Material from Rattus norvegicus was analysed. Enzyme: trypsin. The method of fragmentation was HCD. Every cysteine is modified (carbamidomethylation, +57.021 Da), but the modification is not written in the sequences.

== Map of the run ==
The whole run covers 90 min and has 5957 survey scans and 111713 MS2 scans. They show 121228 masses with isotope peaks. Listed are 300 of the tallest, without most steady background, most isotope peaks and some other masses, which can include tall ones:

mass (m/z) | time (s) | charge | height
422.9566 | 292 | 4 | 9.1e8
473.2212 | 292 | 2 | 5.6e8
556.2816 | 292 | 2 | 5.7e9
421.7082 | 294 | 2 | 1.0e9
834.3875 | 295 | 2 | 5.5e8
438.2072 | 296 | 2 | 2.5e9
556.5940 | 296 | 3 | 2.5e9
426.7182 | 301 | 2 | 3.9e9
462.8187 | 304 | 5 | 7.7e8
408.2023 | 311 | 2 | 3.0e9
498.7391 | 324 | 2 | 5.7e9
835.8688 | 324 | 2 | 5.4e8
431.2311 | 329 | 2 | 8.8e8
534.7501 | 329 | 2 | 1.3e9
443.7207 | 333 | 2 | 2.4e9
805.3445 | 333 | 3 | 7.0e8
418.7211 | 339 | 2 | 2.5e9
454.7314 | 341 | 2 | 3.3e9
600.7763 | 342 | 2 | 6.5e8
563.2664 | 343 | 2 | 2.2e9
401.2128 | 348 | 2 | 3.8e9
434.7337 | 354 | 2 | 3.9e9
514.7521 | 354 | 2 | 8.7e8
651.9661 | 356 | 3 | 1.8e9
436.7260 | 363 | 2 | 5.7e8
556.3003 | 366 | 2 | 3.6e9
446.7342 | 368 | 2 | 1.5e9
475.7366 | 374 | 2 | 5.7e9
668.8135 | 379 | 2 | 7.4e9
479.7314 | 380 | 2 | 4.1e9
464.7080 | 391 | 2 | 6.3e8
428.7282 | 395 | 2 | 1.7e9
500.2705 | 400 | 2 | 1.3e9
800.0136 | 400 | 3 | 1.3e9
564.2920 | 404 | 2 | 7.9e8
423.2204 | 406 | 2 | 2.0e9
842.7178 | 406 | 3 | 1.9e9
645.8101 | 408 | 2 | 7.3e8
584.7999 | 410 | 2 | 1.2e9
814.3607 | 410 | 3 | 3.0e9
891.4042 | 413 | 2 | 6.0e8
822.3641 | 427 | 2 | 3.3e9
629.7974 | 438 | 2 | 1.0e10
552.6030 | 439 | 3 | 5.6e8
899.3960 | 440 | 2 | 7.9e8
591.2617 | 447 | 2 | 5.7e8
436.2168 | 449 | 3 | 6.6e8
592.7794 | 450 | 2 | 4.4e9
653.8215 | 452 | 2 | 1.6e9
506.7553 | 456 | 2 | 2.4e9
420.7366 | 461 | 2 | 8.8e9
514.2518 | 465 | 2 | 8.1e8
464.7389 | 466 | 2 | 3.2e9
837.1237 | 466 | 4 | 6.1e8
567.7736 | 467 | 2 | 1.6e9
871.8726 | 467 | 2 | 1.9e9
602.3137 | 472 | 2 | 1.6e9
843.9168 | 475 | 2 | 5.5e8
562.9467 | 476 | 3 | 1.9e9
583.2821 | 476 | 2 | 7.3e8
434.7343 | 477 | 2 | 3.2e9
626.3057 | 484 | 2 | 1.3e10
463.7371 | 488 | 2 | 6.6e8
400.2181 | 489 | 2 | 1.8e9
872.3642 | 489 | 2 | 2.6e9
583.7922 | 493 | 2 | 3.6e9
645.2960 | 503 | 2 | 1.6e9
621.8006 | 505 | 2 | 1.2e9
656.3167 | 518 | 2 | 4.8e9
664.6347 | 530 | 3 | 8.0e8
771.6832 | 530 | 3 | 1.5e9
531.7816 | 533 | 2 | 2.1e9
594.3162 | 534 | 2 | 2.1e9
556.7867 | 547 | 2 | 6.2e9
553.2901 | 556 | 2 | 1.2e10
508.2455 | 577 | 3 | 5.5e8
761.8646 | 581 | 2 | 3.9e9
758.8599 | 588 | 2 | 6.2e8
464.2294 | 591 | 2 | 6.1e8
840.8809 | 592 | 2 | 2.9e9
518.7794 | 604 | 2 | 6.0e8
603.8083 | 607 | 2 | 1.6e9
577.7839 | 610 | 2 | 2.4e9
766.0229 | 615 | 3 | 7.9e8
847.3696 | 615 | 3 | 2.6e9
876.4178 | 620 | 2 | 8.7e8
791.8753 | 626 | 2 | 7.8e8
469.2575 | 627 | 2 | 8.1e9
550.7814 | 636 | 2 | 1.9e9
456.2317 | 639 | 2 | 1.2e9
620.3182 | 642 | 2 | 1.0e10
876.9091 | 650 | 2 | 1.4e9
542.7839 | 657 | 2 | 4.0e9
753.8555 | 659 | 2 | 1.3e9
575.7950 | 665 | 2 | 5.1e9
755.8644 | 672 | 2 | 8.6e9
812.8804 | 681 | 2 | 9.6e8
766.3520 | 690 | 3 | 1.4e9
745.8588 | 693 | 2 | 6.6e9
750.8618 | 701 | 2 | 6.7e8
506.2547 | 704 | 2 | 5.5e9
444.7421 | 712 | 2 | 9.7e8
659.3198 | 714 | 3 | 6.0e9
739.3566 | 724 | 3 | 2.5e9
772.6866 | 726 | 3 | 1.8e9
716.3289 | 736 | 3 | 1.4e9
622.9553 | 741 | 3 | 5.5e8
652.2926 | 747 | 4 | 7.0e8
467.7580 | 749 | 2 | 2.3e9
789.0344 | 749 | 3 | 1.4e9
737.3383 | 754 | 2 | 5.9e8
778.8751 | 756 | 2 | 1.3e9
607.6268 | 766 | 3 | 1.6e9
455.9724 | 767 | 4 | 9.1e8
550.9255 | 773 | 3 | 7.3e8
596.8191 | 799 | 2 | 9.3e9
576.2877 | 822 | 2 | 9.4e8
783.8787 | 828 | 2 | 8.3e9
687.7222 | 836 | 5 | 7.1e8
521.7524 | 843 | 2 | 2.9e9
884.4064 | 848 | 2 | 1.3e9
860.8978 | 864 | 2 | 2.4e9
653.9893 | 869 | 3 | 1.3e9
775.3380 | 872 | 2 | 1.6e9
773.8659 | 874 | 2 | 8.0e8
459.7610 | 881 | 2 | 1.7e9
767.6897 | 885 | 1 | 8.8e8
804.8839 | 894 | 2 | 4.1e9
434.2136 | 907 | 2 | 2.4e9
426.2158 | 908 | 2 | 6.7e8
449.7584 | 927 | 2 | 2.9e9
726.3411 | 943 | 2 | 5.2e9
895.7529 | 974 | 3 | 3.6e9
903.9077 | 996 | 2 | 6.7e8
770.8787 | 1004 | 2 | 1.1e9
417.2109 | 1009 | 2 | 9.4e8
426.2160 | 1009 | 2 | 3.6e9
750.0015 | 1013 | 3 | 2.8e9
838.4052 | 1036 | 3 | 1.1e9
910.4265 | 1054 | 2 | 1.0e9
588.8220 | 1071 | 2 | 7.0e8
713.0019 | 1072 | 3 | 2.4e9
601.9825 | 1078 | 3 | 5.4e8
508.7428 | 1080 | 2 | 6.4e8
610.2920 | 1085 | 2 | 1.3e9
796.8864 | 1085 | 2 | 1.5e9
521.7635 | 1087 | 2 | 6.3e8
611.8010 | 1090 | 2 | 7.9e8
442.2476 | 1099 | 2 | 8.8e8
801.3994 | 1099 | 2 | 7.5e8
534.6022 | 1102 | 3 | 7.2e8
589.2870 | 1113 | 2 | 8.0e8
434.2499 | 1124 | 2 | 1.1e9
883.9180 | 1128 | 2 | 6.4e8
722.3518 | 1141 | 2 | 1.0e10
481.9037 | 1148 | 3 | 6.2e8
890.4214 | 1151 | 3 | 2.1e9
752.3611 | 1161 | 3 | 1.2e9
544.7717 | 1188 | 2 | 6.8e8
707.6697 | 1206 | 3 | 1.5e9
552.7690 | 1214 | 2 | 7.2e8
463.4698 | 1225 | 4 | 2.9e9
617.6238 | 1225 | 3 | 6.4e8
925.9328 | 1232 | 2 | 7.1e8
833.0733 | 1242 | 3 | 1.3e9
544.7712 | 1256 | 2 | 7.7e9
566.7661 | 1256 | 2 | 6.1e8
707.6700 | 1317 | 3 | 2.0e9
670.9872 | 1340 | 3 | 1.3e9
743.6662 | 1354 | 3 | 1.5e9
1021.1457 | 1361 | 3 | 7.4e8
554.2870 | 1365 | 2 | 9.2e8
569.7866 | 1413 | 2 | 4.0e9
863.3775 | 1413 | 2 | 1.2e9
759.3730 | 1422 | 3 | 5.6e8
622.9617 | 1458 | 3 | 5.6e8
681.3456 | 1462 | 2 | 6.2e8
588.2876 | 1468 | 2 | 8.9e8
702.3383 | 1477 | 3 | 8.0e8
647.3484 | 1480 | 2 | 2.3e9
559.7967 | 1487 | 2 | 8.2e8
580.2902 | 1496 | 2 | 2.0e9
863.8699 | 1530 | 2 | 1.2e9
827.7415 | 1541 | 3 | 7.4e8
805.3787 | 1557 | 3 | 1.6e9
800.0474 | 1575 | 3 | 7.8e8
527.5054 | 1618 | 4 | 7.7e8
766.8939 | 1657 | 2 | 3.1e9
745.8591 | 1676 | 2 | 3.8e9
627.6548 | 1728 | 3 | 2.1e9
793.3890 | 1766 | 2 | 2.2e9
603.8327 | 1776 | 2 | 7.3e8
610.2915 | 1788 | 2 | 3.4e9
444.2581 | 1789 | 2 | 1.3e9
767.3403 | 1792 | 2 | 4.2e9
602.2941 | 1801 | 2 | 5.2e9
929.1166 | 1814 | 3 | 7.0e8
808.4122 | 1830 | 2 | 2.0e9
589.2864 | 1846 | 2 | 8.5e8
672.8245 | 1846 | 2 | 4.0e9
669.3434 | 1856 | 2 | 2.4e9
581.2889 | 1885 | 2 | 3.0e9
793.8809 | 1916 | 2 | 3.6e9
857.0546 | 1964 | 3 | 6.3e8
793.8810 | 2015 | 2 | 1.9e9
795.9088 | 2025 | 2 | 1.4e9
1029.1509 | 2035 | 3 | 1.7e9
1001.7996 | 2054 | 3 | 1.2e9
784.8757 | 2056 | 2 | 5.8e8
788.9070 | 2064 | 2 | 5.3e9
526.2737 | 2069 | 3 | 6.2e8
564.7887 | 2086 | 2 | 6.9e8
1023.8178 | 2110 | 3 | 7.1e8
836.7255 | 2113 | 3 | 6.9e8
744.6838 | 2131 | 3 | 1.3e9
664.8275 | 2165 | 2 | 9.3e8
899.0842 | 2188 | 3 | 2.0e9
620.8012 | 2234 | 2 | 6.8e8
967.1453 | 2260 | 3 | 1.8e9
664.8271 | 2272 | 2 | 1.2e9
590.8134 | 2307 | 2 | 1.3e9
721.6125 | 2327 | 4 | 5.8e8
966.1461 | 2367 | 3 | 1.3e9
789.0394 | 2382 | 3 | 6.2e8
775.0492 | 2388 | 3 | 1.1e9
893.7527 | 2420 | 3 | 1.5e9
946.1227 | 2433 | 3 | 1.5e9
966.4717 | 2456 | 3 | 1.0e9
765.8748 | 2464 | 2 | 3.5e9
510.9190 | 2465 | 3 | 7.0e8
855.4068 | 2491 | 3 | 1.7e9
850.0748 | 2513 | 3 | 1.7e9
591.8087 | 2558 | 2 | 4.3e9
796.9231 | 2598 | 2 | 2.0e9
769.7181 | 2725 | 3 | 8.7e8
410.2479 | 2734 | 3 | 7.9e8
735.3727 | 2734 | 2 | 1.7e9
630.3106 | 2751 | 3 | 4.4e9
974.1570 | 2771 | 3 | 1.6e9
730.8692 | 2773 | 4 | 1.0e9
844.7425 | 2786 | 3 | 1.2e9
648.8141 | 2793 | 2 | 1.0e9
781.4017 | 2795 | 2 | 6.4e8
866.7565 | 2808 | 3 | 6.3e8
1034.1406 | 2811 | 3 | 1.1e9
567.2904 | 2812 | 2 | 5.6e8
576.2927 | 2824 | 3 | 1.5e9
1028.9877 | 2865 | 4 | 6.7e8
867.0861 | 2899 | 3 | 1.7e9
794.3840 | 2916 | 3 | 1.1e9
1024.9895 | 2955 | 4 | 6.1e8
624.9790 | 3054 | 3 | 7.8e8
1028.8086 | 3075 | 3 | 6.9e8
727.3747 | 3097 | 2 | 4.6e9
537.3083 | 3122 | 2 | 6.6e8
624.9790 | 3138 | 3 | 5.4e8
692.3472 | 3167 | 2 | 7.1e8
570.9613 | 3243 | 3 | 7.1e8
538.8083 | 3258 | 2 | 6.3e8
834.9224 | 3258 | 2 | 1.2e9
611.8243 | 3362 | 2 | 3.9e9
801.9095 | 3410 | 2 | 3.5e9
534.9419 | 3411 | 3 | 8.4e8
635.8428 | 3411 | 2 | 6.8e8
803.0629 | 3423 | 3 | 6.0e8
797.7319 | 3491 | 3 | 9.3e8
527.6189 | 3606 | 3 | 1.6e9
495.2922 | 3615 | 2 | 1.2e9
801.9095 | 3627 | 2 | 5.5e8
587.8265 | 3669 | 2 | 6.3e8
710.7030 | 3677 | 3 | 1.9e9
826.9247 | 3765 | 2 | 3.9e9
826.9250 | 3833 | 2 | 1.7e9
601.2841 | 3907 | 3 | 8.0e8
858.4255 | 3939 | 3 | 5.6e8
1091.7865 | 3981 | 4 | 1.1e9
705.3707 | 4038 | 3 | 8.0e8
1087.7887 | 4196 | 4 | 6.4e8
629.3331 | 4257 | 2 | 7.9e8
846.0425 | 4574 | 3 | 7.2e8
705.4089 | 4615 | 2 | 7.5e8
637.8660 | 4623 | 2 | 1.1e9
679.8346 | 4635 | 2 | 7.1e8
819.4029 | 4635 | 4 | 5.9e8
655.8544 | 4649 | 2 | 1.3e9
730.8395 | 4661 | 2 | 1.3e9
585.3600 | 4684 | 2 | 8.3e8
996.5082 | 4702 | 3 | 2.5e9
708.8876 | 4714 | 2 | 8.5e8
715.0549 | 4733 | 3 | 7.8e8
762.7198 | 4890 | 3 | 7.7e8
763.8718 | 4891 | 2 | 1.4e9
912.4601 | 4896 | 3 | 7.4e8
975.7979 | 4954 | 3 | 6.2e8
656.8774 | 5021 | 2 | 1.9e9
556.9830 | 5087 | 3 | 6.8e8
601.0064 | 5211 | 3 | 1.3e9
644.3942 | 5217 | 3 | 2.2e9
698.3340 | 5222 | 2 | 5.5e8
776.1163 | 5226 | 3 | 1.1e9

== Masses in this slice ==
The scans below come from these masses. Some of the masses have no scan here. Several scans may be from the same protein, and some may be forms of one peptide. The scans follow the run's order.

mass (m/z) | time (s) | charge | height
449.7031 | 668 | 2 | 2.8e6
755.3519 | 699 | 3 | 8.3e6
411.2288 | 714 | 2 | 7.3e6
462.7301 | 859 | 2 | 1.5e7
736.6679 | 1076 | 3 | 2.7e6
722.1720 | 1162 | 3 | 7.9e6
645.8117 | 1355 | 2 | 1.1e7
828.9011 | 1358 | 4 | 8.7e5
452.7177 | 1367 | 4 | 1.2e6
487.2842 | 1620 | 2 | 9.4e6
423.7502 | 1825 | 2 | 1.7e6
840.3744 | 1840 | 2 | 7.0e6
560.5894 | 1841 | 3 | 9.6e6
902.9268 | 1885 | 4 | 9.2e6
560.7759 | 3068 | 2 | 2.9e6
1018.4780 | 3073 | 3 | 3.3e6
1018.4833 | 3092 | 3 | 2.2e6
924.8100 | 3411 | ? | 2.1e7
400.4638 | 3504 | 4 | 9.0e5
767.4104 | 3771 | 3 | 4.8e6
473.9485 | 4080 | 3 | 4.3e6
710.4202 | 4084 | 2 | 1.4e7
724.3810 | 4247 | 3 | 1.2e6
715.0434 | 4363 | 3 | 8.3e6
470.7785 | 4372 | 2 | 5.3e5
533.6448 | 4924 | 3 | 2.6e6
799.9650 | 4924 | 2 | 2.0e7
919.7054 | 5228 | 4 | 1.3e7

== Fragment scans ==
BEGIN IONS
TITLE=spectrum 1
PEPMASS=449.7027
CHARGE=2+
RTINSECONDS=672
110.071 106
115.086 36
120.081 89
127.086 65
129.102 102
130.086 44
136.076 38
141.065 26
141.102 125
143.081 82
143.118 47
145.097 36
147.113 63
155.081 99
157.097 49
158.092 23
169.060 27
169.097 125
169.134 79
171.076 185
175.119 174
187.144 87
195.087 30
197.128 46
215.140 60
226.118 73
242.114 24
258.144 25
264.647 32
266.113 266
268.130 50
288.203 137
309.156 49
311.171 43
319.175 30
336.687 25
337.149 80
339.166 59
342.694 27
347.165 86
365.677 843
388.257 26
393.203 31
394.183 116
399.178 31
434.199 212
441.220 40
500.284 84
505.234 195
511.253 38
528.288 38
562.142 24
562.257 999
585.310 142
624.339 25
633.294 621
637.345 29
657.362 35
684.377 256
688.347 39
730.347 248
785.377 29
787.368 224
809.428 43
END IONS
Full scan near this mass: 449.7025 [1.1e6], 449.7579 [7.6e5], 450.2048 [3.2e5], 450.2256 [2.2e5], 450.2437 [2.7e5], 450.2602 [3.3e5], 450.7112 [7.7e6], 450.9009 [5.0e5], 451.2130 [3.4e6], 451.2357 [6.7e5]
Best match: (pyro)-QGPAGASGDR - 75%; alternatively something else - 25%
Peak identities: y1 = 175.119 | y3 = 347.165 | y4 = 434.199 | y5 = 505.234 | y6 = 562.257 | y7 = 633.294 | y8 = 730.347 | y8^2 = 365.677 | y9 = 787.368 | y9^2 = 394.183 | b2 = 169.060 | b3 = 266.113 | b4 = 337.149 | y1-17 = 158.092 | a2 = 141.065 | a4 = 309.156 | internal-GP-28 = 127.086 | internal-PA-28 = 141.102 | internal-GP = 155.081 | internal-PA = 169.097 | internal-GPA = 226.118

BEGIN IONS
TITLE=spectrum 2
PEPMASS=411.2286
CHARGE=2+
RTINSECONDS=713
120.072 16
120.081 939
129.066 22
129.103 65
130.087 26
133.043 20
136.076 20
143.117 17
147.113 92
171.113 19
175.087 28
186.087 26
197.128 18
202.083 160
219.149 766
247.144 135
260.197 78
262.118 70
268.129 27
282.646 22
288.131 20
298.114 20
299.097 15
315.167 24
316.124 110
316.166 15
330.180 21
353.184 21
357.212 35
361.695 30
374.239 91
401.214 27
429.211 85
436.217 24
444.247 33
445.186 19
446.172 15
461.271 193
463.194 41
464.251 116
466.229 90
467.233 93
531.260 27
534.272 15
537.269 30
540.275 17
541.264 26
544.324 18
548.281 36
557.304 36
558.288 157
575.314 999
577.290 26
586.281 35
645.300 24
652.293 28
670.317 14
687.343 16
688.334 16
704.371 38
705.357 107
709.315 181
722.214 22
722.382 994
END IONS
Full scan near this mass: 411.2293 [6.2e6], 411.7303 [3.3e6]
Best match: VFNSNLK - 99%
Peak identities: y1 = 147.113 | y2 = 260.197 | y3 = 374.239 | y4 = 461.271 | y5 = 575.314 | y6 = 722.382 | y6^2 = 361.695 | b2 = 247.144 | y1-18 = 129.103 | y1-17 = 130.087 | y3-17 = 357.212 | y4-17 = 444.247 | y5-18 = 557.304 | y5-17 = 558.288 | y6-18 = 704.371 | y6-17 = 705.357 | y6-17^2 = 353.184 | a2 = 219.149 | internal-NS = 202.083 | internal-FN = 262.118 | internal-NSN-18 = 298.114 | internal-SNL = 315.167 | internal-NSN = 316.124 | internal-NSNL = 429.211 | internal-FNSN = 463.194 | immonium F = 120.081

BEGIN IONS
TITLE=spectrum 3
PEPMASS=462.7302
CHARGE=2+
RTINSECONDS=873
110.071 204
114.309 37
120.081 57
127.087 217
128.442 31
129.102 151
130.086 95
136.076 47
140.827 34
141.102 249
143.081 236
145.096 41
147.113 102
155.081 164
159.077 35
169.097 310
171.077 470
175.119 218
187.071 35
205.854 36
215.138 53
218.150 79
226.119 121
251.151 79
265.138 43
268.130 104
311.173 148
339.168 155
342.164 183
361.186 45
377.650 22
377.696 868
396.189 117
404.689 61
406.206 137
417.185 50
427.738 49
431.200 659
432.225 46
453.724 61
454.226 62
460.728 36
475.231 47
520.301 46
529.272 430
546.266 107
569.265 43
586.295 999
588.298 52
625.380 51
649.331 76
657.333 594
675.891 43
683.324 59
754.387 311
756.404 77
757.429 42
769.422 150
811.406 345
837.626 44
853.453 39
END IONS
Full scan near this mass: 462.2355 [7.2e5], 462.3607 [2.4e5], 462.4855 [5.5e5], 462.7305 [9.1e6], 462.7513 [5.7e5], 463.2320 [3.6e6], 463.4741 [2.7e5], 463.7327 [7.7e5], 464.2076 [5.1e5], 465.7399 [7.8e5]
Best match: PGPSGPAGER - 99%
Peak identities: y1 = 175.119 | y3 = 361.186 | y4 = 432.225 | y5 = 529.272 | y5^2 = 265.138 | y6 = 586.295 | b2 = 155.081 | b4 = 339.168 | b5 = 396.189 | y6-17 = 569.265 | b6-18 = 475.231 | b7-18 = 546.266 | a2 = 127.087 | a4 = 311.173 | prec-18^2 = 453.724 | internal-GPA = 226.119 | prec-18^2 13C = 454.226

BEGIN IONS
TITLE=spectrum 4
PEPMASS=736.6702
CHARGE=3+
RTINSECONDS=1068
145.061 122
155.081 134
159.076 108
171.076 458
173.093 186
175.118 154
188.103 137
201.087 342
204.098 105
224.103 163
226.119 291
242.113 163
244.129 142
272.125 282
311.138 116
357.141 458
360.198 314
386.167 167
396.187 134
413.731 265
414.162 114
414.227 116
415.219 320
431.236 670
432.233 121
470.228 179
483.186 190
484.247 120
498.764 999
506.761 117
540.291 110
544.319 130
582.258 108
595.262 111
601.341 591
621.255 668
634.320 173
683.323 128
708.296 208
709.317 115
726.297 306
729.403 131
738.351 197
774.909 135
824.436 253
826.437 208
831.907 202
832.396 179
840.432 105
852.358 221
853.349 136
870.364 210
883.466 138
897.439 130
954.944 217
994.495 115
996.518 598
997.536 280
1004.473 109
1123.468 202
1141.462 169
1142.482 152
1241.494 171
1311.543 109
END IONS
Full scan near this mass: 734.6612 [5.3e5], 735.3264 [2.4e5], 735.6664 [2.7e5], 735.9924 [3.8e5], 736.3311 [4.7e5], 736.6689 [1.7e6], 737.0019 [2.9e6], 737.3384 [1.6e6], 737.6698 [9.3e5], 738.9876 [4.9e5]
Best match: GEPGDDGPSGSDGPPGPQGLAGQR at M+3 - 90%
Peak identities: y1 = 175.118 | y3 = 360.198 | y4 = 431.236 | y5 = 544.319 | y6 = 601.341 | y7 = 729.403 | y8^2 = 413.731 | y9 = 883.466 | a2 = 159.076

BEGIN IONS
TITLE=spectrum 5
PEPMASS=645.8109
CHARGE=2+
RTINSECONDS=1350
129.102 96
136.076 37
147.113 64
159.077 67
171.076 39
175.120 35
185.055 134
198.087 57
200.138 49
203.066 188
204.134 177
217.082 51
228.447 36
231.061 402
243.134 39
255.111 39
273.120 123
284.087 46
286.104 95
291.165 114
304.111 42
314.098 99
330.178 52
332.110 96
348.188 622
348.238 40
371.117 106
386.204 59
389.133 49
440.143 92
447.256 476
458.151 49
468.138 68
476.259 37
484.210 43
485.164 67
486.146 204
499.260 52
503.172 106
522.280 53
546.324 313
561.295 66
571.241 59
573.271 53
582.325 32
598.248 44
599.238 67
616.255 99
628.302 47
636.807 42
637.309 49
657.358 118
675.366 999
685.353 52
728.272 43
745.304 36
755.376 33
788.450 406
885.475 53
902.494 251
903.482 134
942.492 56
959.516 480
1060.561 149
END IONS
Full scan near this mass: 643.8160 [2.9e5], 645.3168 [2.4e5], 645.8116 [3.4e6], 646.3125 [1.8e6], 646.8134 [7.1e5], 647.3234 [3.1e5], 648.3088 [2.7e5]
Best match: DDTGNIEVVGSGK - 99%
Peak identities: y1 = 147.113 | y2 = 204.134 | y3 = 291.165 | y4 = 348.188 | y5 = 447.256 | y6 = 546.324 | y7 = 675.366 | y8 = 788.450 | y9 = 902.494 | y10 = 959.516 | y11 = 1060.561 | b2 = 231.061 | b3 = 332.110 | b4 = 389.133 | b5 = 503.172 | b6 = 616.255 | b7 = 745.304 | y1-18 = 129.102 | y4-18 = 330.178 | y7-18 = 657.358 | y9-17 = 885.475 | y10-17 = 942.492 | b3-18 = 314.098 | b4-18 = 371.117 | b5-18 = 485.164 | b5-17 = 486.146 | b6-18 = 598.248 | b7-17 = 728.272 | a2 = 203.066 | a3 = 304.111 | prec-18^2 = 636.807 | internal-TG = 159.077 | internal-DT = 217.082 | internal-IE = 243.134 | internal-TGN-18 = 255.111 | internal-TGN = 273.120 | internal-TGNI = 386.204 | prec-18^2 13C = 637.309

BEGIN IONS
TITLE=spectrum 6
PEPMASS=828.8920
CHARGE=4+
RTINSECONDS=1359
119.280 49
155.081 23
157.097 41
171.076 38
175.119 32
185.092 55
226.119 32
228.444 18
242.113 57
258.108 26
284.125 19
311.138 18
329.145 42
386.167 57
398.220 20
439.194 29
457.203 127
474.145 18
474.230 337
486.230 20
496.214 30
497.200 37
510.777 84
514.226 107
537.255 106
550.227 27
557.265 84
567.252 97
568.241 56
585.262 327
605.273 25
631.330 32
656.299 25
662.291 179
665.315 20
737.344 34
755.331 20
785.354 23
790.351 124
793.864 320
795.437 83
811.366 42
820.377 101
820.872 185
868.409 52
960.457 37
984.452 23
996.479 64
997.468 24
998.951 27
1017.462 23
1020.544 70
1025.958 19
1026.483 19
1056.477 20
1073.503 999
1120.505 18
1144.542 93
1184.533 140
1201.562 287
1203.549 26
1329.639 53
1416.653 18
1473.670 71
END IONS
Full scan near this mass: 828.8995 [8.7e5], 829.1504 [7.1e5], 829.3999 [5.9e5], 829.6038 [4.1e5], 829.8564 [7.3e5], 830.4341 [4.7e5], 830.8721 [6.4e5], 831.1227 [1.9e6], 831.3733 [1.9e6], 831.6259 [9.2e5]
Best match: GLP(ox)GTP(ox)GTDGPKGAAGPDGPPGAQGPP(ox)GLQGMP(ox)GER - 10%; alternatively GLP(ox)GTPGTDGPKGAAGPDGPP(ox)GAQGPP(ox)GLQGMP(ox)GER - 10%; alternatively GLPGTP(ox)GTDGPKGAAGPDGPP(ox)GAQGPP(ox)GLQGMP(ox)GER - 10%; alternatively something else - 70%
Peak identities (first sequence): y1 = 175.119 | y4 = 474.230 | y5 = 605.273 | y6 = 662.291 | y7 = 790.351 | y9 = 960.457 | y10 = 1073.503 | y10^2 = 537.255 | y4-17 = 457.203 | y10-17 = 1056.477 | internal-AGP = 226.119 | internal-GTP(ox)G = 329.145

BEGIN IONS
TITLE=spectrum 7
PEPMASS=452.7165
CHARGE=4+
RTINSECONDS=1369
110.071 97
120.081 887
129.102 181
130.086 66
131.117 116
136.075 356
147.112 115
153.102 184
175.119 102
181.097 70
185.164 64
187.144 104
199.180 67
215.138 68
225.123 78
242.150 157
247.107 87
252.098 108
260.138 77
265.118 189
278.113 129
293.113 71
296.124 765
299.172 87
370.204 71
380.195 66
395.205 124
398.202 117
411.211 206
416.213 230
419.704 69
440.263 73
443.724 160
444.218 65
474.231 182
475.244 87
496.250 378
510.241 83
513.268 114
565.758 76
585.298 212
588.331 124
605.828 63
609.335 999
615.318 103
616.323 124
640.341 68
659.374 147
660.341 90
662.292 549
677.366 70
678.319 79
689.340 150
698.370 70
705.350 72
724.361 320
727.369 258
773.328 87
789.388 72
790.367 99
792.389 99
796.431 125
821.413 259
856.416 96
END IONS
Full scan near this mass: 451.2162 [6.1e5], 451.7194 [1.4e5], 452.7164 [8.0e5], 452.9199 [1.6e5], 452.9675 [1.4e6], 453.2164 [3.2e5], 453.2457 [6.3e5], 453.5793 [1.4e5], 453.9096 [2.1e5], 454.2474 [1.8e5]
Best match: KATDPFEYESAEHGVK - 99%
Peak identities: y1 = 147.112 | y4 = 440.263 | y6 = 640.341 | y7 = 727.369 | y8 = 856.416 | y9^2 = 510.241 | b4 = 416.213 | b5 = 513.268 | b6 = 660.341 | b7 = 789.388 | y1-18 = 129.102 | y1-17 = 130.086 | y8-18^2 = 419.704 | y10-18^2 = 565.758 | b4-18 = 398.202 | b5-17 = 496.250 | b14-17^2 = 773.328 | immonium H = 110.071 | immonium F = 120.081 | immonium Y = 136.075

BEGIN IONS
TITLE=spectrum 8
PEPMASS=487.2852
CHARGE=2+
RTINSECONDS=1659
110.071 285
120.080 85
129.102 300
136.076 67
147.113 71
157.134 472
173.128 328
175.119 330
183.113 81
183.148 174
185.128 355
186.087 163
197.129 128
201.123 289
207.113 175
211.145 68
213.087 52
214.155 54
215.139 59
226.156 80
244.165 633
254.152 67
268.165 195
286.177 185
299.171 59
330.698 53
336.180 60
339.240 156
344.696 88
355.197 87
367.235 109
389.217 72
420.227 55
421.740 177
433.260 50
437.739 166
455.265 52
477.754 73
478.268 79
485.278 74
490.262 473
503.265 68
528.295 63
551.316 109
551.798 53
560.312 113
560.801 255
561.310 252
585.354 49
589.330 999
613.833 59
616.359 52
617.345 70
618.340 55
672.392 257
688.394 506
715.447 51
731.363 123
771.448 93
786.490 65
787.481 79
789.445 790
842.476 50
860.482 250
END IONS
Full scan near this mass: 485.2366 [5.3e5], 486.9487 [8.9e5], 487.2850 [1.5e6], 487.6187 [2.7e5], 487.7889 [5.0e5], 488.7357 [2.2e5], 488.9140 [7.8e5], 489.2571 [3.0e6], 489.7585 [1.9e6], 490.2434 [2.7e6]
Best match: LATVVTVDR - 99%
Peak identities: y1 = 175.119 | y3 = 389.217 | y4 = 490.262 | y5 = 589.330 | y6 = 688.394 | y7 = 789.445 | y8 = 860.482 | b2 = 185.128 | b3 = 286.177 | b6 = 585.354 | y8-18 = 842.476 | y8-18^2 = 421.740 | b3-18 = 268.165 | b4-18 = 367.235 | a2 = 157.134 | internal-TV-28 = 173.128 | internal-TV-18 = 183.113 | internal-TV = 201.123

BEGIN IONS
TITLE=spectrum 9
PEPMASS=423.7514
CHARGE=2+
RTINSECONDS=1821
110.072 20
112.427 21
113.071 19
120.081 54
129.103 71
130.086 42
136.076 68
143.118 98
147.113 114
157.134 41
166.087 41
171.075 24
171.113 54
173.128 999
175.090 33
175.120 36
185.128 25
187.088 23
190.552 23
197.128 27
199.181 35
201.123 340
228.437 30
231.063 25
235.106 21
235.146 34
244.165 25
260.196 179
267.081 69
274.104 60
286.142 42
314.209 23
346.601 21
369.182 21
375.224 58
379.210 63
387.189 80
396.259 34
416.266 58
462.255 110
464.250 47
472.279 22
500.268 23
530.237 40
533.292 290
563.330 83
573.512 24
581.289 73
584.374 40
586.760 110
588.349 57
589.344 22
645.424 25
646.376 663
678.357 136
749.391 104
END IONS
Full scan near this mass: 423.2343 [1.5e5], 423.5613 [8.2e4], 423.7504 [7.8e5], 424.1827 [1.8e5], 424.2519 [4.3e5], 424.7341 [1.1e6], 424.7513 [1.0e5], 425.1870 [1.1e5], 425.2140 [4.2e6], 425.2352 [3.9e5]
Best match: SLLASDLK - 99%
Peak identities: y1 = 147.113 | y2 = 260.196 | y3 = 375.224 | y4 = 462.255 | y5 = 533.292 | y6 = 646.376 | b2 = 201.123 | b3 = 314.209 | b5 = 472.279 | y1-18 = 129.103 | y1-17 = 130.086 | a2 = 173.128 | internal-LA-28 = 157.134 | internal-LA = 185.128 | internal-ASD = 274.104 | internal-LASD = 387.189

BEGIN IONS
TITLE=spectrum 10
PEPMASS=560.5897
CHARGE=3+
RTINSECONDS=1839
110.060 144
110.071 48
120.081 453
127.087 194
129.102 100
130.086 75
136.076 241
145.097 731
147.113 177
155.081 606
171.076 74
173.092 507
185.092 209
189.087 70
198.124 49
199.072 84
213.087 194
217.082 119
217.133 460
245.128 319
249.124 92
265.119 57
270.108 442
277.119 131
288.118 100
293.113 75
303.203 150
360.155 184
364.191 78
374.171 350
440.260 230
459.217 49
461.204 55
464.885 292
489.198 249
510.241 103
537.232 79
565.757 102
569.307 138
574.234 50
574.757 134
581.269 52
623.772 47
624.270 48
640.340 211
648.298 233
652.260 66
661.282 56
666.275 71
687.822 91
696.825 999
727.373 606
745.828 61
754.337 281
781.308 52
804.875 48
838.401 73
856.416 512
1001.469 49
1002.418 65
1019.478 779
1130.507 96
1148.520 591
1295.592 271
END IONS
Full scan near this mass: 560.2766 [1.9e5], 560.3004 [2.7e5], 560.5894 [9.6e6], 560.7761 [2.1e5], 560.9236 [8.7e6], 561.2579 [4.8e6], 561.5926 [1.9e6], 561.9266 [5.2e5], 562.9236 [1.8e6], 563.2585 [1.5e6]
Relative to scan 7, this peptide measures about 128.09 Da lighter. Recurring here: that scan's y1, y4, y6, y7, y8 and y9^2. Shifted by that mass: that scan's b4 to 288.118 (b3 here).
Best match: ATDPFEYESAEHGVK - 99%
Peak identities: y1 = 147.113 | y3 = 303.203 | y4 = 440.260 | y5 = 569.307 | y6 = 640.340 | y7 = 727.373 | y7^2 = 364.191 | y8 = 856.416 | y9 = 1019.478 | y9^2 = 510.241 | y10 = 1148.520 | y11 = 1295.592 | y11^2 = 648.298 | y12^2 = 696.825 | y12^3 = 464.885 | y13^2 = 754.337 | b2 = 173.092 | b3 = 288.118 | b6 = 661.282 | y1-18 = 129.102 | y1-17 = 130.086 | y8-18 = 838.401 | y9-18 = 1001.469 | y10-18 = 1130.507 | y10-18^2 = 565.757 | y12-18^2 = 687.822 | y13-17^2 = 745.828 | b2-18 = 155.081 | b3-18 = 270.108 | a2 = 145.097 | internal-DP-28 = 185.092 | internal-TD-28 = 189.087 | internal-TD-18 = 199.072 | internal-DP = 213.087 | internal-TD = 217.082 | internal-PF-28 = 217.133 | internal-PF = 245.128 | internal-FE-28 = 249.124 | internal-EY-28 = 265.119 | internal-FE = 277.119 | internal-EY = 293.113 | internal-DPF = 360.155 | internal-PFE = 374.171 | internal-TDPF = 461.204 | internal-DPFE = 489.198 | internal-PFEY = 537.232 | internal-PFEYE = 666.275 | immonium H = 110.071 | immonium F = 120.081 | immonium Y = 136.076

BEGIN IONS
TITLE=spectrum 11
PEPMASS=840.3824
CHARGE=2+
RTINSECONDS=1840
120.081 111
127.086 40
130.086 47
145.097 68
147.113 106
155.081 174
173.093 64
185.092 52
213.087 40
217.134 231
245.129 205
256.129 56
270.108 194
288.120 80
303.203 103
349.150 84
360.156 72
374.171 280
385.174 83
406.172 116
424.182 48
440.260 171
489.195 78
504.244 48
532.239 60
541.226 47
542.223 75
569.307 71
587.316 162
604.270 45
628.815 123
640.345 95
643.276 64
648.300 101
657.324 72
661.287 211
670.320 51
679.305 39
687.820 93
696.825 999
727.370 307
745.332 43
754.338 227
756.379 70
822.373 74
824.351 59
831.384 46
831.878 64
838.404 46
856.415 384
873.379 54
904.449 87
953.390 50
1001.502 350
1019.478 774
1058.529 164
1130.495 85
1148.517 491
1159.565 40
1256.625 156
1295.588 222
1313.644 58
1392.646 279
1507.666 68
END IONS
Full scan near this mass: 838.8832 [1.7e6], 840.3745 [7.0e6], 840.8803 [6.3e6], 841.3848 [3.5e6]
The same neutral mass as scan 10, at another charge and at about the same time. Shared peaks include scan 10's y7, y8, y9, y10, y11, y11^2, y12^2 and y13^2.
Best match: ATDPFEYESAEHGVK - 99%
Peak identities: y1 = 147.113 | y3 = 303.203 | y4 = 440.260 | y5 = 569.307 | y6 = 640.345 | y7 = 727.370 | y8 = 856.415 | y9 = 1019.478 | y10 = 1148.517 | y11 = 1295.588 | y11^2 = 648.300 | y12 = 1392.646 | y12^2 = 696.825 | y13 = 1507.666 | y13^2 = 754.338 | b2 = 173.093 | b3 = 288.120 | b4 = 385.174 | b5 = 532.239 | b6 = 661.287 | b7 = 824.351 | b8 = 953.390 | y1-17 = 130.086 | y8-18 = 838.404 | y10-18 = 1130.495 | y12-18^2 = 687.820 | y13-18^2 = 745.332 | b2-18 = 155.081 | b3-18 = 270.108 | b6-18 = 643.276 | a2 = 145.097 | a5 = 504.244 | prec-18^2 = 831.384 | prec-17^2 = 831.878 | internal-DP-28 = 185.092 | internal-DP = 213.087 | internal-PF-28 = 217.134 | internal-PF = 245.129 | internal-DPF = 360.156 | internal-PFE = 374.171 | internal-DPFE = 489.195 | immonium F = 120.081

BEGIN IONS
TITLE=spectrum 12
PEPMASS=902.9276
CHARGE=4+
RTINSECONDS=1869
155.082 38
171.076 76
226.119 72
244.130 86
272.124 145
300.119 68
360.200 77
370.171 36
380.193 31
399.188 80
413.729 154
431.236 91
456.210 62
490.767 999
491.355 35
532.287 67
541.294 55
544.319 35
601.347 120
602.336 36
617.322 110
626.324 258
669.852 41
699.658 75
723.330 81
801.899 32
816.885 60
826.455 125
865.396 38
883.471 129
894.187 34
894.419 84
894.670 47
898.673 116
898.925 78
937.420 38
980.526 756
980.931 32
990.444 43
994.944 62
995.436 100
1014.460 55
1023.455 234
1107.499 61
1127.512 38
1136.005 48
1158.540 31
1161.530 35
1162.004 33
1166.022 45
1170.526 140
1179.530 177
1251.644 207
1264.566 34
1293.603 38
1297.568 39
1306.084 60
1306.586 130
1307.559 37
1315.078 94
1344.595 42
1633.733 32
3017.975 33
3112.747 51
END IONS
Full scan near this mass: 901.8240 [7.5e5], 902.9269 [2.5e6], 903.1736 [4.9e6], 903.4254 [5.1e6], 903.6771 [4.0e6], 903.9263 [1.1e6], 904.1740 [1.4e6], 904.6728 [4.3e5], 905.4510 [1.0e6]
Best match: AGDPGLQGPAGAPGEKGEPGDDGPSGSDGPPGPQGLAGQR at M+1 - 55%; alternatively something else - 45%
Peak identities: y3 = 360.200 | y4 = 431.236 | y5 = 544.319 | y6 = 601.347 | y8 = 826.455 | y8^2 = 413.729 | y9 = 883.471 | y10 = 980.526 | y10^2 = 490.767 | y33^3 = 990.444 | y39^3 = 1179.530 | y25-17^2 = 1158.540 | b26-18^2 = 1127.512 | internal-PG = 155.082 | internal-PQ = 226.119 | internal-PGPQ = 380.193

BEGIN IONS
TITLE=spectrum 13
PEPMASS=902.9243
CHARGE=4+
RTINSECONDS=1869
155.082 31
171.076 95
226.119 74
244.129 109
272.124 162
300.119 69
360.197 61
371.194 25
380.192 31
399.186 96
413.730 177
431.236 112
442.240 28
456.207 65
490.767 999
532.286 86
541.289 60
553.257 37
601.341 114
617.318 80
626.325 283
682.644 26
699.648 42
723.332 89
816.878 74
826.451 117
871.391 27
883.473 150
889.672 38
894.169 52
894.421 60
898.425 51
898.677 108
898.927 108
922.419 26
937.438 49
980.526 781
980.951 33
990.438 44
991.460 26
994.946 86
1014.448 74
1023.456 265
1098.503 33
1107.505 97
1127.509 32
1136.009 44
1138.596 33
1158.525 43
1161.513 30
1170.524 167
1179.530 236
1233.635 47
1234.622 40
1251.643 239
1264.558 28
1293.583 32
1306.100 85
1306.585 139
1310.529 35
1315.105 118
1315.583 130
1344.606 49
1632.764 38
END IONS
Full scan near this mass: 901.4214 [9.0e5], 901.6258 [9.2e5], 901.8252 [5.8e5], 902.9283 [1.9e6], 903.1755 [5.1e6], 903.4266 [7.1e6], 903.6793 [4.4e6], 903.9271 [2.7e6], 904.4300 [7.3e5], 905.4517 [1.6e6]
Best match: AGDPGLQGPAGAPGEKGEPGDDGPSGSDGPPGPQGLAGQR at M+1 - 60%; alternatively something else - 40%
Peak identities: y3 = 360.197 | y4 = 431.236 | y6 = 601.341 | y8 = 826.451 | y8^2 = 413.730 | y9 = 883.473 | y9^2 = 442.240 | y10 = 980.526 | y10^2 = 490.767 | y25-17^2 = 1158.525 | b26-18^2 = 1127.509 | internal-PG = 155.082 | internal-PQ = 226.119 | internal-PGPQ = 380.192

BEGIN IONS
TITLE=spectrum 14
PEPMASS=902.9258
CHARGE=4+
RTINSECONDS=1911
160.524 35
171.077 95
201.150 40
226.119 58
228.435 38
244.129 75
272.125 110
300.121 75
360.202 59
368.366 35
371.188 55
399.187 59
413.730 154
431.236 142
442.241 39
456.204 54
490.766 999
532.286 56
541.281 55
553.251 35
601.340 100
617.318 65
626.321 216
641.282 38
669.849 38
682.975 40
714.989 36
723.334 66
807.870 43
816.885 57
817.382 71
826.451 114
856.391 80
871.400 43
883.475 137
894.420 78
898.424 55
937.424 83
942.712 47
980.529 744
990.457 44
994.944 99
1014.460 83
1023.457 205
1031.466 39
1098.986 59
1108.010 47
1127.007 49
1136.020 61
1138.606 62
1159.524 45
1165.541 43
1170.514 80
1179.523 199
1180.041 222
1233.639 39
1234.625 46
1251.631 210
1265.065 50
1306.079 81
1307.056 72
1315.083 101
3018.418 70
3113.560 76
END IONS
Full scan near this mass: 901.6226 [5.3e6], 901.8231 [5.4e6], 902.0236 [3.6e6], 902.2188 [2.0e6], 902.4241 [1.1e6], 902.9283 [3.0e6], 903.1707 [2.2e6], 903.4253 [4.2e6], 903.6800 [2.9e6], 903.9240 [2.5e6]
Best match: AGDPGLQGPAGAPGEKGEPGDDGPSGSDGPPGPQGLAGQR at M+1 - 60%; alternatively something else - 40%
Peak identities: y3 = 360.202 | y4 = 431.236 | y6 = 601.340 | y8 = 826.451 | y8^2 = 413.730 | y9 = 883.475 | y9^2 = 442.241 | y10 = 980.529 | y10^2 = 490.766 | y33^3 = 990.457 | b25^2 = 1108.010 | b25-18^2 = 1098.986 | b30-17^2 = 1306.079 | prec-17^4 = 898.424 | internal-PQ = 226.119

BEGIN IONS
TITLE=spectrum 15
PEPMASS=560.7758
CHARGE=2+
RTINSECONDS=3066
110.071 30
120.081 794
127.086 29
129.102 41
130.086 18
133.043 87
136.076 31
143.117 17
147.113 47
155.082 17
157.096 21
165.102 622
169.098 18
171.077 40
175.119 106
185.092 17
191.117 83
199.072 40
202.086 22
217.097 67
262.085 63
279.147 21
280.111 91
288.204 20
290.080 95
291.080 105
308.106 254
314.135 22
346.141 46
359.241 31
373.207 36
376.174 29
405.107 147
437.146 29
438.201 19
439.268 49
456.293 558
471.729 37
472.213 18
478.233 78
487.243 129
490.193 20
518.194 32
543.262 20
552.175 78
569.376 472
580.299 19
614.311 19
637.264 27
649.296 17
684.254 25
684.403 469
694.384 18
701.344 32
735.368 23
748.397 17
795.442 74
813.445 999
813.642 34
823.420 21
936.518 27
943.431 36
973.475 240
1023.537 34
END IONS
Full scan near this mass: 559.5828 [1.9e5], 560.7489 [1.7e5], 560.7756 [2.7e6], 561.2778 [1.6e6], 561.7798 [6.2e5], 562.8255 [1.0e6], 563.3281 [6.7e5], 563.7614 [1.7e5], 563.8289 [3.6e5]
Best match: FCEDLPALR - 99%
Peak identities: y1 = 175.119 | y2 = 288.204 | y3 = 359.241 | y4 = 456.293 | y5 = 569.376 | y6 = 684.403 | y7 = 813.445 | y8 = 973.475 | y8^2 = 487.243 | b2 = 308.106 | b3 = 437.146 | b4 = 552.175 | y4-17 = 439.268 | y7-18 = 795.442 | y8-18^2 = 478.233 | a2 = 280.111 | internal-PA = 169.098 | internal-CE-28 = 262.085 | internal-CE = 290.080 | internal-CED = 405.107 | internal-CEDL = 518.194 | immonium F = 120.081 | immonium C(cam) = 133.043

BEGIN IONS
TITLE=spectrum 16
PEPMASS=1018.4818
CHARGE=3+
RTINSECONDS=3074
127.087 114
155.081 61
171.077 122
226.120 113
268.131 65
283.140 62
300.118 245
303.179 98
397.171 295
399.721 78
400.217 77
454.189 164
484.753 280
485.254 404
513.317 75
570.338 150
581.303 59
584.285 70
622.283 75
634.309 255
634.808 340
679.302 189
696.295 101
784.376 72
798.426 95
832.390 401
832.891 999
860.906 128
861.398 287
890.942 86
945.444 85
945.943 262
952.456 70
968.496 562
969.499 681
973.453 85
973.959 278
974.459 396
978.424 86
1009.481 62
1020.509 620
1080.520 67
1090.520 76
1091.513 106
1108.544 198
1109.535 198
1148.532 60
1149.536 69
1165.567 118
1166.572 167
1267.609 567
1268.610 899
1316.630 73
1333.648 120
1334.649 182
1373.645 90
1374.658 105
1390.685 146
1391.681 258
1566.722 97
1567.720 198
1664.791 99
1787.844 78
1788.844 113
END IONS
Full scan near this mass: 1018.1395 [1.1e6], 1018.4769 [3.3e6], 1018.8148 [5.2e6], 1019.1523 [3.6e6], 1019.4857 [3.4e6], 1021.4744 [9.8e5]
Best match: GPPGPAGAPGPQGFQGNP(ox)GEP(ox)GEP(ox)GVSGP(ox)IGPR - 25%; alternatively something else - 75%
Peak identities: y8 = 798.426 | y8^2 = 399.721 | y10 = 968.496 | y10^2 = 484.753 | y13 = 1267.609 | y13^2 = 634.309 | y16 = 1566.722 | b2 = 155.081 | b15 = 1316.630 | b16 = 1373.645 | y11-17 = 1080.520 | a2 = 127.087 | y13^2 13C = 634.808 | y10 13C = 969.499 | b16 13C = 1374.658

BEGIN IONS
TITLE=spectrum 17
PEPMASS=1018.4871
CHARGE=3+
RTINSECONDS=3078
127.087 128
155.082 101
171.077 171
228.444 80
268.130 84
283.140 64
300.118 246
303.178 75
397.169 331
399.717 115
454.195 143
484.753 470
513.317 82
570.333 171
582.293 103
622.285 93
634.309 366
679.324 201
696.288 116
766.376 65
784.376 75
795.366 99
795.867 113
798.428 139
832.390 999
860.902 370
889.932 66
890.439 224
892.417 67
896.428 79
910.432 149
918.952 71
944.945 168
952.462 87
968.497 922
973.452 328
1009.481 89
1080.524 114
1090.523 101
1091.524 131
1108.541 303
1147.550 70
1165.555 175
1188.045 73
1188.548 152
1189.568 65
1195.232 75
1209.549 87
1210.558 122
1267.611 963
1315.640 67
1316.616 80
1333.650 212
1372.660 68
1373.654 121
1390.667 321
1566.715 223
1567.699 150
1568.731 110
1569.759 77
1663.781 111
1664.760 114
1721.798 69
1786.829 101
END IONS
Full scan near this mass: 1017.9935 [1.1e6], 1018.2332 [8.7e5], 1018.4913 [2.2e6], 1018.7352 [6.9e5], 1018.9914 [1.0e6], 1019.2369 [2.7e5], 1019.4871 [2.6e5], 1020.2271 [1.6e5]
Best match: GPPGPAGAPGPQGFQGNP(ox)GEP(ox)GEP(ox)GVSGPIGP(ox)R - 20%; alternatively GPPGPAGAPGPQGFQGNP(ox)GEP(ox)GEP(ox)GVSGP(ox)IGPR - 20%; alternatively something else - 60%
Peak identities (first sequence): y8 = 798.428 | y8^2 = 399.717 | y10 = 968.497 | y10^2 = 484.753 | y13 = 1267.611 | y13^2 = 634.309 | y16 = 1566.715 | b2 = 155.082 | b14 = 1188.548 | b15 = 1316.616 | b16 = 1373.654 | b20 = 1786.829 | y11-17 = 1080.524 | y17-17^2 = 832.390 | y18-17^2 = 860.902 | a2 = 127.087

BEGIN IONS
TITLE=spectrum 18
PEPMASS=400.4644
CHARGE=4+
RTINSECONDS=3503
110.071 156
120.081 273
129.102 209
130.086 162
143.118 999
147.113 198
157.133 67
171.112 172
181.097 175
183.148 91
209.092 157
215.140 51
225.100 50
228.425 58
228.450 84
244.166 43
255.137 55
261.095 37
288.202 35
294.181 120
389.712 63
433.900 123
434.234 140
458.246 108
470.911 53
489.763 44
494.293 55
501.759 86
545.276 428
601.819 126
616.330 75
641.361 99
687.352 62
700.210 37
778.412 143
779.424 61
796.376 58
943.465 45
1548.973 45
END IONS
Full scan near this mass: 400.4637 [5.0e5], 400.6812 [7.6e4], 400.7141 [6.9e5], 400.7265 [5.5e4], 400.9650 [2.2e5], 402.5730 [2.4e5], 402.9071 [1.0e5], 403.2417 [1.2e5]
Best match: GLEPLSSHHFSLFK - 99%
Peak identities: y1 = 147.113 | y2 = 294.181 | y4 = 494.293 | y5 = 641.361 | y6 = 778.412 | y6^2 = 389.712 | y7^2 = 458.246 | y8^2 = 501.759 | y9^2 = 545.276 | y10^2 = 601.819 | y11^3 = 433.900 | b2 = 171.112 | y1-18 = 129.102 | y1-17 = 130.086 | a2 = 143.118 | internal-SH = 225.100 | immonium H = 110.071 | immonium F = 120.081 | y11^3 13C = 434.234

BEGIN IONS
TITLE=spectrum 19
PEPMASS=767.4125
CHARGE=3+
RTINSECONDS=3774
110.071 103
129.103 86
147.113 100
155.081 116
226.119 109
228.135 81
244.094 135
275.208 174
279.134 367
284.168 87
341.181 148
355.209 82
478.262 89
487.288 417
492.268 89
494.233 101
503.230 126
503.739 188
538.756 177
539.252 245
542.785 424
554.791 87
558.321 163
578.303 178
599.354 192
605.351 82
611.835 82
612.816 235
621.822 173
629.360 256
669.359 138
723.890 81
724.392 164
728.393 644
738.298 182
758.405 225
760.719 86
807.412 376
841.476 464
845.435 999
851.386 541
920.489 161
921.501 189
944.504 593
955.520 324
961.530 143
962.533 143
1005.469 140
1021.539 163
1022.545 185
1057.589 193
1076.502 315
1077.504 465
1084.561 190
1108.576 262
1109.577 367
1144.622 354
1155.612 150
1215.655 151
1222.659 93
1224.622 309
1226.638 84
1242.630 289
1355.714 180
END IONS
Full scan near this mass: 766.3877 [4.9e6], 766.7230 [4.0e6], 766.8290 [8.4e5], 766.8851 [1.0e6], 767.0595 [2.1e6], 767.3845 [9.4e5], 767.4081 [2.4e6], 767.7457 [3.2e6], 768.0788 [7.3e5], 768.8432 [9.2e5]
Best match: RTDILEINEASLVSEAAPDKK at M+1 - 99%
Peak identities: y1 = 147.113 | y2 = 275.208 | y4 = 487.288 | y5 = 558.321 | y6 = 629.360 | y7 = 758.405 | y8 = 845.435 | y9 = 944.504 | y10 = 1057.589 | y11 = 1144.622 | y12 = 1215.655 | y19^2 = 1021.539 | b5 = 599.354 | b6 = 728.393 | b7 = 841.476 | b8 = 955.520 | b8^2 = 478.262 | b9 = 1084.561 | b9^2 = 542.785 | b10^2 = 578.303 | b11 = 1242.630 | b11^2 = 621.822 | b12 = 1355.714 | y1-18 = 129.103 | b11-18 = 1224.622 | b11-18^2 = 612.816 | b12-18^2 = 669.359 | internal-IN = 228.135 | internal-NE = 244.094 | internal-PDK = 341.181

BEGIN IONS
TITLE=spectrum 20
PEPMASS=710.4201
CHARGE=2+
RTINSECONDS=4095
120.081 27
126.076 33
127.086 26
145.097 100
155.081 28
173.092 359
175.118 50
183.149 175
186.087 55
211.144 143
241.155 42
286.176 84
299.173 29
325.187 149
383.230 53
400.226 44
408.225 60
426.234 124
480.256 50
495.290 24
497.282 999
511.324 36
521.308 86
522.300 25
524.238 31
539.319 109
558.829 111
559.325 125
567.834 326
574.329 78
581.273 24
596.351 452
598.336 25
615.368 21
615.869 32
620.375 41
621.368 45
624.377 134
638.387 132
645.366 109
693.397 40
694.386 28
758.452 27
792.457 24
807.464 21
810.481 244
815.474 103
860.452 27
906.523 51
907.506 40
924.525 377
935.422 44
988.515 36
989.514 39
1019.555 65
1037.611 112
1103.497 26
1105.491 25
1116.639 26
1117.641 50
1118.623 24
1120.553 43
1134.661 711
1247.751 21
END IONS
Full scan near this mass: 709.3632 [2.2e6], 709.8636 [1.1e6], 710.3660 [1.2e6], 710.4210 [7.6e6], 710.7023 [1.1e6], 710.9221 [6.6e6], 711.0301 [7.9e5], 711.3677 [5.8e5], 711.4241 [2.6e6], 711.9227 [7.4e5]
Best match: TALPLNTIVPPQR - 99%
Peak identities: y1 = 175.118 | y3 = 400.226 | y4 = 497.282 | y5 = 596.351 | y7 = 810.481 | y8 = 924.525 | y9 = 1037.611 | y10 = 1134.661 | y10^2 = 567.834 | y11 = 1247.751 | y11^2 = 624.377 | b2 = 173.092 | b3 = 286.176 | b4 = 383.230 | y4-17 = 480.256 | y8-17 = 907.506 | y10-18^2 = 558.829 | y10-17^2 = 559.325 | y11-18^2 = 615.368 | y11-17^2 = 615.869 | b2-18 = 155.081 | b7-18 = 693.397 | b8-17 = 807.464 | b9-17 = 906.523 | a2 = 145.097 | internal-LP-28 = 183.149 | internal-LP = 211.144 | internal-PLN = 325.187 | internal-PLNT = 426.234 | internal-PLNTI = 539.319 | internal-PLNTIV = 638.387

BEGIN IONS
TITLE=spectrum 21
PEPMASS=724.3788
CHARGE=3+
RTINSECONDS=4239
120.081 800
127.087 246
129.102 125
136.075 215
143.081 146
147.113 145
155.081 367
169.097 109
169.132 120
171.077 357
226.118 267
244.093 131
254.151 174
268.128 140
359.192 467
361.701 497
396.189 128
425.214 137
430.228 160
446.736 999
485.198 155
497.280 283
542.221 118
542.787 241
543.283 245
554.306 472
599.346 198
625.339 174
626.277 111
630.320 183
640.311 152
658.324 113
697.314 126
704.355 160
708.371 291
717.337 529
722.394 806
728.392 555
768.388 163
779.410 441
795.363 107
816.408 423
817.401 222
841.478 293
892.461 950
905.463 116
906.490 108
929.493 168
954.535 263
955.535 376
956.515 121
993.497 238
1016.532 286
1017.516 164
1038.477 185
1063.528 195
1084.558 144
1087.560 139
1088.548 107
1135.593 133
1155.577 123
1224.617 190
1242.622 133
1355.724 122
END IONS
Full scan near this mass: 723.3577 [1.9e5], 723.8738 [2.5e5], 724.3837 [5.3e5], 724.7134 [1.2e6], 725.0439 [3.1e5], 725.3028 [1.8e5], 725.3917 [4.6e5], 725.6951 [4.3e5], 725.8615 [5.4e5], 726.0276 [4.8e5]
Best match: RTDILEINEASLVSEAAPDK - 99%
Peak identities: y1 = 147.113 | y3 = 359.192 | y4 = 430.228 | y6 = 630.320 | y7 = 717.337 | y8 = 816.408 | y9 = 929.493 | y10 = 1016.532 | y11 = 1087.560 | b5 = 599.346 | b6 = 728.392 | b7 = 841.478 | b8 = 955.535 | b9 = 1084.558 | b9^2 = 542.787 | b11 = 1242.622 | b12 = 1355.724 | y1-18 = 129.102 | b11-18 = 1224.617 | b9^2 13C = 543.283

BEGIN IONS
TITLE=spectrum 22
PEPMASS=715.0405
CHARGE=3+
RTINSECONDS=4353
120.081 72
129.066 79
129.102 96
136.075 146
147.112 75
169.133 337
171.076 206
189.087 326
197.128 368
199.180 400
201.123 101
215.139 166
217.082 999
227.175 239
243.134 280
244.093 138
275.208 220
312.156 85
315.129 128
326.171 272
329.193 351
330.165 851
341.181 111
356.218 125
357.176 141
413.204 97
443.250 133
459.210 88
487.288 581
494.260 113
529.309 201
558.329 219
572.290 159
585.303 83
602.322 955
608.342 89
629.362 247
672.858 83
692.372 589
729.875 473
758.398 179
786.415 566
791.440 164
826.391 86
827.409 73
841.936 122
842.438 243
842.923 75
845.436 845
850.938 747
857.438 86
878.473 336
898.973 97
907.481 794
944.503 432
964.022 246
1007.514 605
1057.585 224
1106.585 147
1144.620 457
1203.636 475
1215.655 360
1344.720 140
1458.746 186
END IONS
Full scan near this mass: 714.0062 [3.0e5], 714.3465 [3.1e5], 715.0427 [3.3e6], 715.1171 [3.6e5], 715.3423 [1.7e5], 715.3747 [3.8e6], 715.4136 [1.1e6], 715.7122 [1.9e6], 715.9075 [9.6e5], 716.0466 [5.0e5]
Best match: TDILEINEASLVSEAAPDKK - 99%
Peak identities: y1 = 147.112 | y2 = 275.208 | y4 = 487.288 | y5 = 558.329 | y6 = 629.362 | y7 = 758.398 | y8 = 845.436 | y9 = 944.503 | y10 = 1057.585 | y11 = 1144.620 | y12 = 1215.655 | y13^2 = 672.858 | y14 = 1458.746 | y14^2 = 729.875 | y15^2 = 786.415 | y16^2 = 850.938 | y17^2 = 907.481 | y18^2 = 964.022 | b2 = 217.082 | b3 = 330.165 | b4 = 443.250 | b5 = 572.290 | y1-18 = 129.102 | y16-18^2 = 841.936 | y17-17^2 = 898.973 | b3-18 = 312.156 | a2 = 189.087 | internal-IL-28 = 199.180 | internal-SL = 201.123 | internal-LE-28 = 215.139 | internal-IL = 227.175 | internal-LE = 243.134 | internal-NE = 244.093 | internal-NEA = 315.129 | internal-PDK = 341.181 | internal-ILE = 356.218 | internal-EIN = 357.176 | y16-18^2 13C = 842.438

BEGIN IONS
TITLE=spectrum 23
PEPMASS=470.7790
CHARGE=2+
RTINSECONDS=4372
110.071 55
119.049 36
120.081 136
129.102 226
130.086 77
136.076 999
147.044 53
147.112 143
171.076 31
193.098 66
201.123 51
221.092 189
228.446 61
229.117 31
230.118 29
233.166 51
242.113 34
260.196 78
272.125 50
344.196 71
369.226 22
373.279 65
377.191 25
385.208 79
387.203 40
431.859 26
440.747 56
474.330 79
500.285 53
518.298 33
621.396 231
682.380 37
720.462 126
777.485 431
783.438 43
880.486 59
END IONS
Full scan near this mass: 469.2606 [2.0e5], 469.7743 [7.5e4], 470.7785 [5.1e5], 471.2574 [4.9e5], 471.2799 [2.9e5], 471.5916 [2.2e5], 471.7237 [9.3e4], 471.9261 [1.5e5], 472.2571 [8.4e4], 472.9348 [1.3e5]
Best match: YGVFTLIK - 99%
Peak identities: y1 = 147.112 | y2 = 260.196 | y3 = 373.279 | y4 = 474.330 | y5 = 621.396 | y6 = 720.462 | y7 = 777.485 | b2 = 221.092 | y1-18 = 129.102 | y1-17 = 130.086 | a2 = 193.098 | immonium F = 120.081 | immonium Y = 136.076

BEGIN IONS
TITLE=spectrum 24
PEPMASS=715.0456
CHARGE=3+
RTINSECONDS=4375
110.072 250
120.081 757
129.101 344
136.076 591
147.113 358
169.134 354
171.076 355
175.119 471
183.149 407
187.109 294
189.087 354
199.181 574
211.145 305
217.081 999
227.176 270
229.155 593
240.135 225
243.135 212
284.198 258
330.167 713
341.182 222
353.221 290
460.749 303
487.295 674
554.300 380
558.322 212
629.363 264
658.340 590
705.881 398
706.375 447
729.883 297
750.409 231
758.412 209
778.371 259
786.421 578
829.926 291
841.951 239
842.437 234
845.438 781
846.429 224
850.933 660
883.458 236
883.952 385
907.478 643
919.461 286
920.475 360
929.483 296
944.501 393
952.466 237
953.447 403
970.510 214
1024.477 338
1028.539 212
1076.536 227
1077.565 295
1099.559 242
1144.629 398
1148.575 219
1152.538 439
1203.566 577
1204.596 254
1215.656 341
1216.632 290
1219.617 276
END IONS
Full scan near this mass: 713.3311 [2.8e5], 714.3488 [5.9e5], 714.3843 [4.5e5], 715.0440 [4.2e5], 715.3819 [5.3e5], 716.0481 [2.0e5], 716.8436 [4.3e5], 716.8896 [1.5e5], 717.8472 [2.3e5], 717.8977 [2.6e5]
The same precursor as scan 22 and at about the same time. The peaks in common include that scan's y8, y9, y11, y12, y14^2, y15^2, y16^2 and y17^2.
Best match: TDILEINEASLVSEAAPDKK - 99%
Peak identities: y1 = 147.113 | y4 = 487.295 | y5 = 558.322 | y6 = 629.363 | y7 = 758.412 | y8 = 845.438 | y9 = 944.501 | y11 = 1144.629 | y12 = 1215.656 | y14^2 = 729.883 | y15^2 = 786.421 | y16^2 = 850.933 | y17^2 = 907.478 | b2 = 217.081 | b3 = 330.167 | y1-18 = 129.101 | y3-17^2 = 187.109 | y16-17^2 = 842.437 | a2 = 189.087 | internal-AAP = 240.135 | internal-PDK = 341.182

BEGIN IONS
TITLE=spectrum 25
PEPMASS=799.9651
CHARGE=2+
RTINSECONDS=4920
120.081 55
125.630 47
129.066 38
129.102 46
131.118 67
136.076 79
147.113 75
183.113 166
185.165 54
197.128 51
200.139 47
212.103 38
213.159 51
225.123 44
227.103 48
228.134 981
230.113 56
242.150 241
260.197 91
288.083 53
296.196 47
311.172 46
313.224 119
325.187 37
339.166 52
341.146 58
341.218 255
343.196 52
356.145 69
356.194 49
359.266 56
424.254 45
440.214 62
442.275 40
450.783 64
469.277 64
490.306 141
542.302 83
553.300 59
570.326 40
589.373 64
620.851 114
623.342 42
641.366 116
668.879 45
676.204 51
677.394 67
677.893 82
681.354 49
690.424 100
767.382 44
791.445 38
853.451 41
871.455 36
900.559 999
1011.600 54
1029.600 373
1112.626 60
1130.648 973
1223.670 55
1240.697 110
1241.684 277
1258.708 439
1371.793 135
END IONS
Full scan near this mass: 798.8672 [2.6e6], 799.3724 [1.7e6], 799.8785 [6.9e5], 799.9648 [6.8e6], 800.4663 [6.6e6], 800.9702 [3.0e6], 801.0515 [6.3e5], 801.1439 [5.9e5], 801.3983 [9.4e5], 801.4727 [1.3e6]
Best match: GAVLQTEPLTVMVLK - 99%
Peak identities: y1 = 147.113 | y2 = 260.197 | y3 = 359.266 | y4 = 490.306 | y5 = 589.373 | y6 = 690.424 | y8 = 900.559 | y8^2 = 450.783 | y9 = 1029.600 | y10 = 1130.648 | y11 = 1258.708 | y12 = 1371.793 | b2 = 129.066 | b3 = 228.134 | b4 = 341.218 | b5 = 469.277 | b6 = 570.326 | y1-18 = 129.102 | y11-18 = 1240.697 | y11-17 = 1241.684 | y11-18^2 = 620.851 | y12-18^2 = 677.394 | b6-17 = 553.300 | b7-18 = 681.354 | a3 = 200.139 | a4 = 313.224 | prec-17^2 = 791.445 | internal-VL-28 = 185.165 | internal-QT-18 = 212.103 | internal-VL = 213.159 | internal-EP = 227.103 | internal-QT = 230.113 | internal-LQ = 242.150 | internal-LQT-18 = 325.187 | internal-LQT = 343.196 | internal-PLTVM = 542.302 | internal-PLTVMV = 641.366 | y12-18^2 13C = 677.893

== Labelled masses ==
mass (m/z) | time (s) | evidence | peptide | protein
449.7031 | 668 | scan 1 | (pyro)-QGPAGASGDR (uncertain) | -
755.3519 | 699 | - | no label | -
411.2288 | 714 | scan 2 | VFNSNLK | Mnda
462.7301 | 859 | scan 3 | PGPSGPAGER | Col2a1
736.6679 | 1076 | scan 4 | GEPGDDGPSGSDGPPGPQGLAGQR at M+3 | Col2a1
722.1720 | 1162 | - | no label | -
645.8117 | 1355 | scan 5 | DDTGNIEVVGSGK | Mnda
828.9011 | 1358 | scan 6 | GLP(ox)GTP(ox)GTDGPKGAAGPDGPPGAQGPP(ox)GLQGMP(ox)GER (only a guess) | Col2a1, if the peptide is right
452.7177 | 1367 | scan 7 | KATDPFEYESAEHGVK | Mnda
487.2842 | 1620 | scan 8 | LATVVTVDR | Mnda
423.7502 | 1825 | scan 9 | SLLASDLK | Mnda
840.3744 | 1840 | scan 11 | ATDPFEYESAEHGVK | Mnda
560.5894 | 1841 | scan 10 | ATDPFEYESAEHGVK | Mnda
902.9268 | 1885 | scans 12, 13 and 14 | AGDPGLQGPAGAPGEKGEPGDDGPSGSDGPPGPQGLAGQR at M+1 (uncertain) | Col2a1, if the peptide is right
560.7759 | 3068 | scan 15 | FCEDLPALR | Mnda
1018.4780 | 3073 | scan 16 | GPPGPAGAPGPQGFQGNP(ox)GEP(ox)GEP(ox)GVSGP(ox)IGPR (only a guess) | Col2a1, if the peptide is right
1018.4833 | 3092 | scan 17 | GPPGPAGAPGPQGFQGNP(ox)GEP(ox)GEP(ox)GVSGPIGP(ox)R (only a guess) | Col2a1, if the peptide is right
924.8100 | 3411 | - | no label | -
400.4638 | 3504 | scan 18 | GLEPLSSHHFSLFK | Mnda
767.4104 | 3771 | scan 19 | RTDILEINEASLVSEAAPDKK at M+1 | Mnda
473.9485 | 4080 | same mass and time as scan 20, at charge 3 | TALPLNTIVPPQR | Ssr1
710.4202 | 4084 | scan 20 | TALPLNTIVPPQR | Ssr1
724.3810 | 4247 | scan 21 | RTDILEINEASLVSEAAPDK | Mnda
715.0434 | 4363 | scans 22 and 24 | TDILEINEASLVSEAAPDKK | Mnda
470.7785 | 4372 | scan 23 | YGVFTLIK | Mnda
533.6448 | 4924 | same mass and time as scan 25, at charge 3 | GAVLQTEPLTVMVLK | Mnda
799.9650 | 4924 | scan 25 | GAVLQTEPLTVMVLK | Mnda
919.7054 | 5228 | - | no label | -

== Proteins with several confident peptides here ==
- Scans 2, 5, 7, 8, 9, 10, 11, 15, 18, 19, 21, 22, 23, 24 and 25: 13 peptides of Interferon activated gene 204 (Mnda, Q5U2R8). These scans cover residues 13-34, 68-76, 211-240, 244-252, 258-264, 281-301, 331-338 and 352-364 of its 438 residues.
- Scans 3 and 4: 2 peptides of Collagen alpha-1(II) chain (Col2a1, P05539). These scans cover residues 576-585 and 889-912 of its 1419 residues. Scans 6, 12, 13, 14, 16 and 17 may belong here too.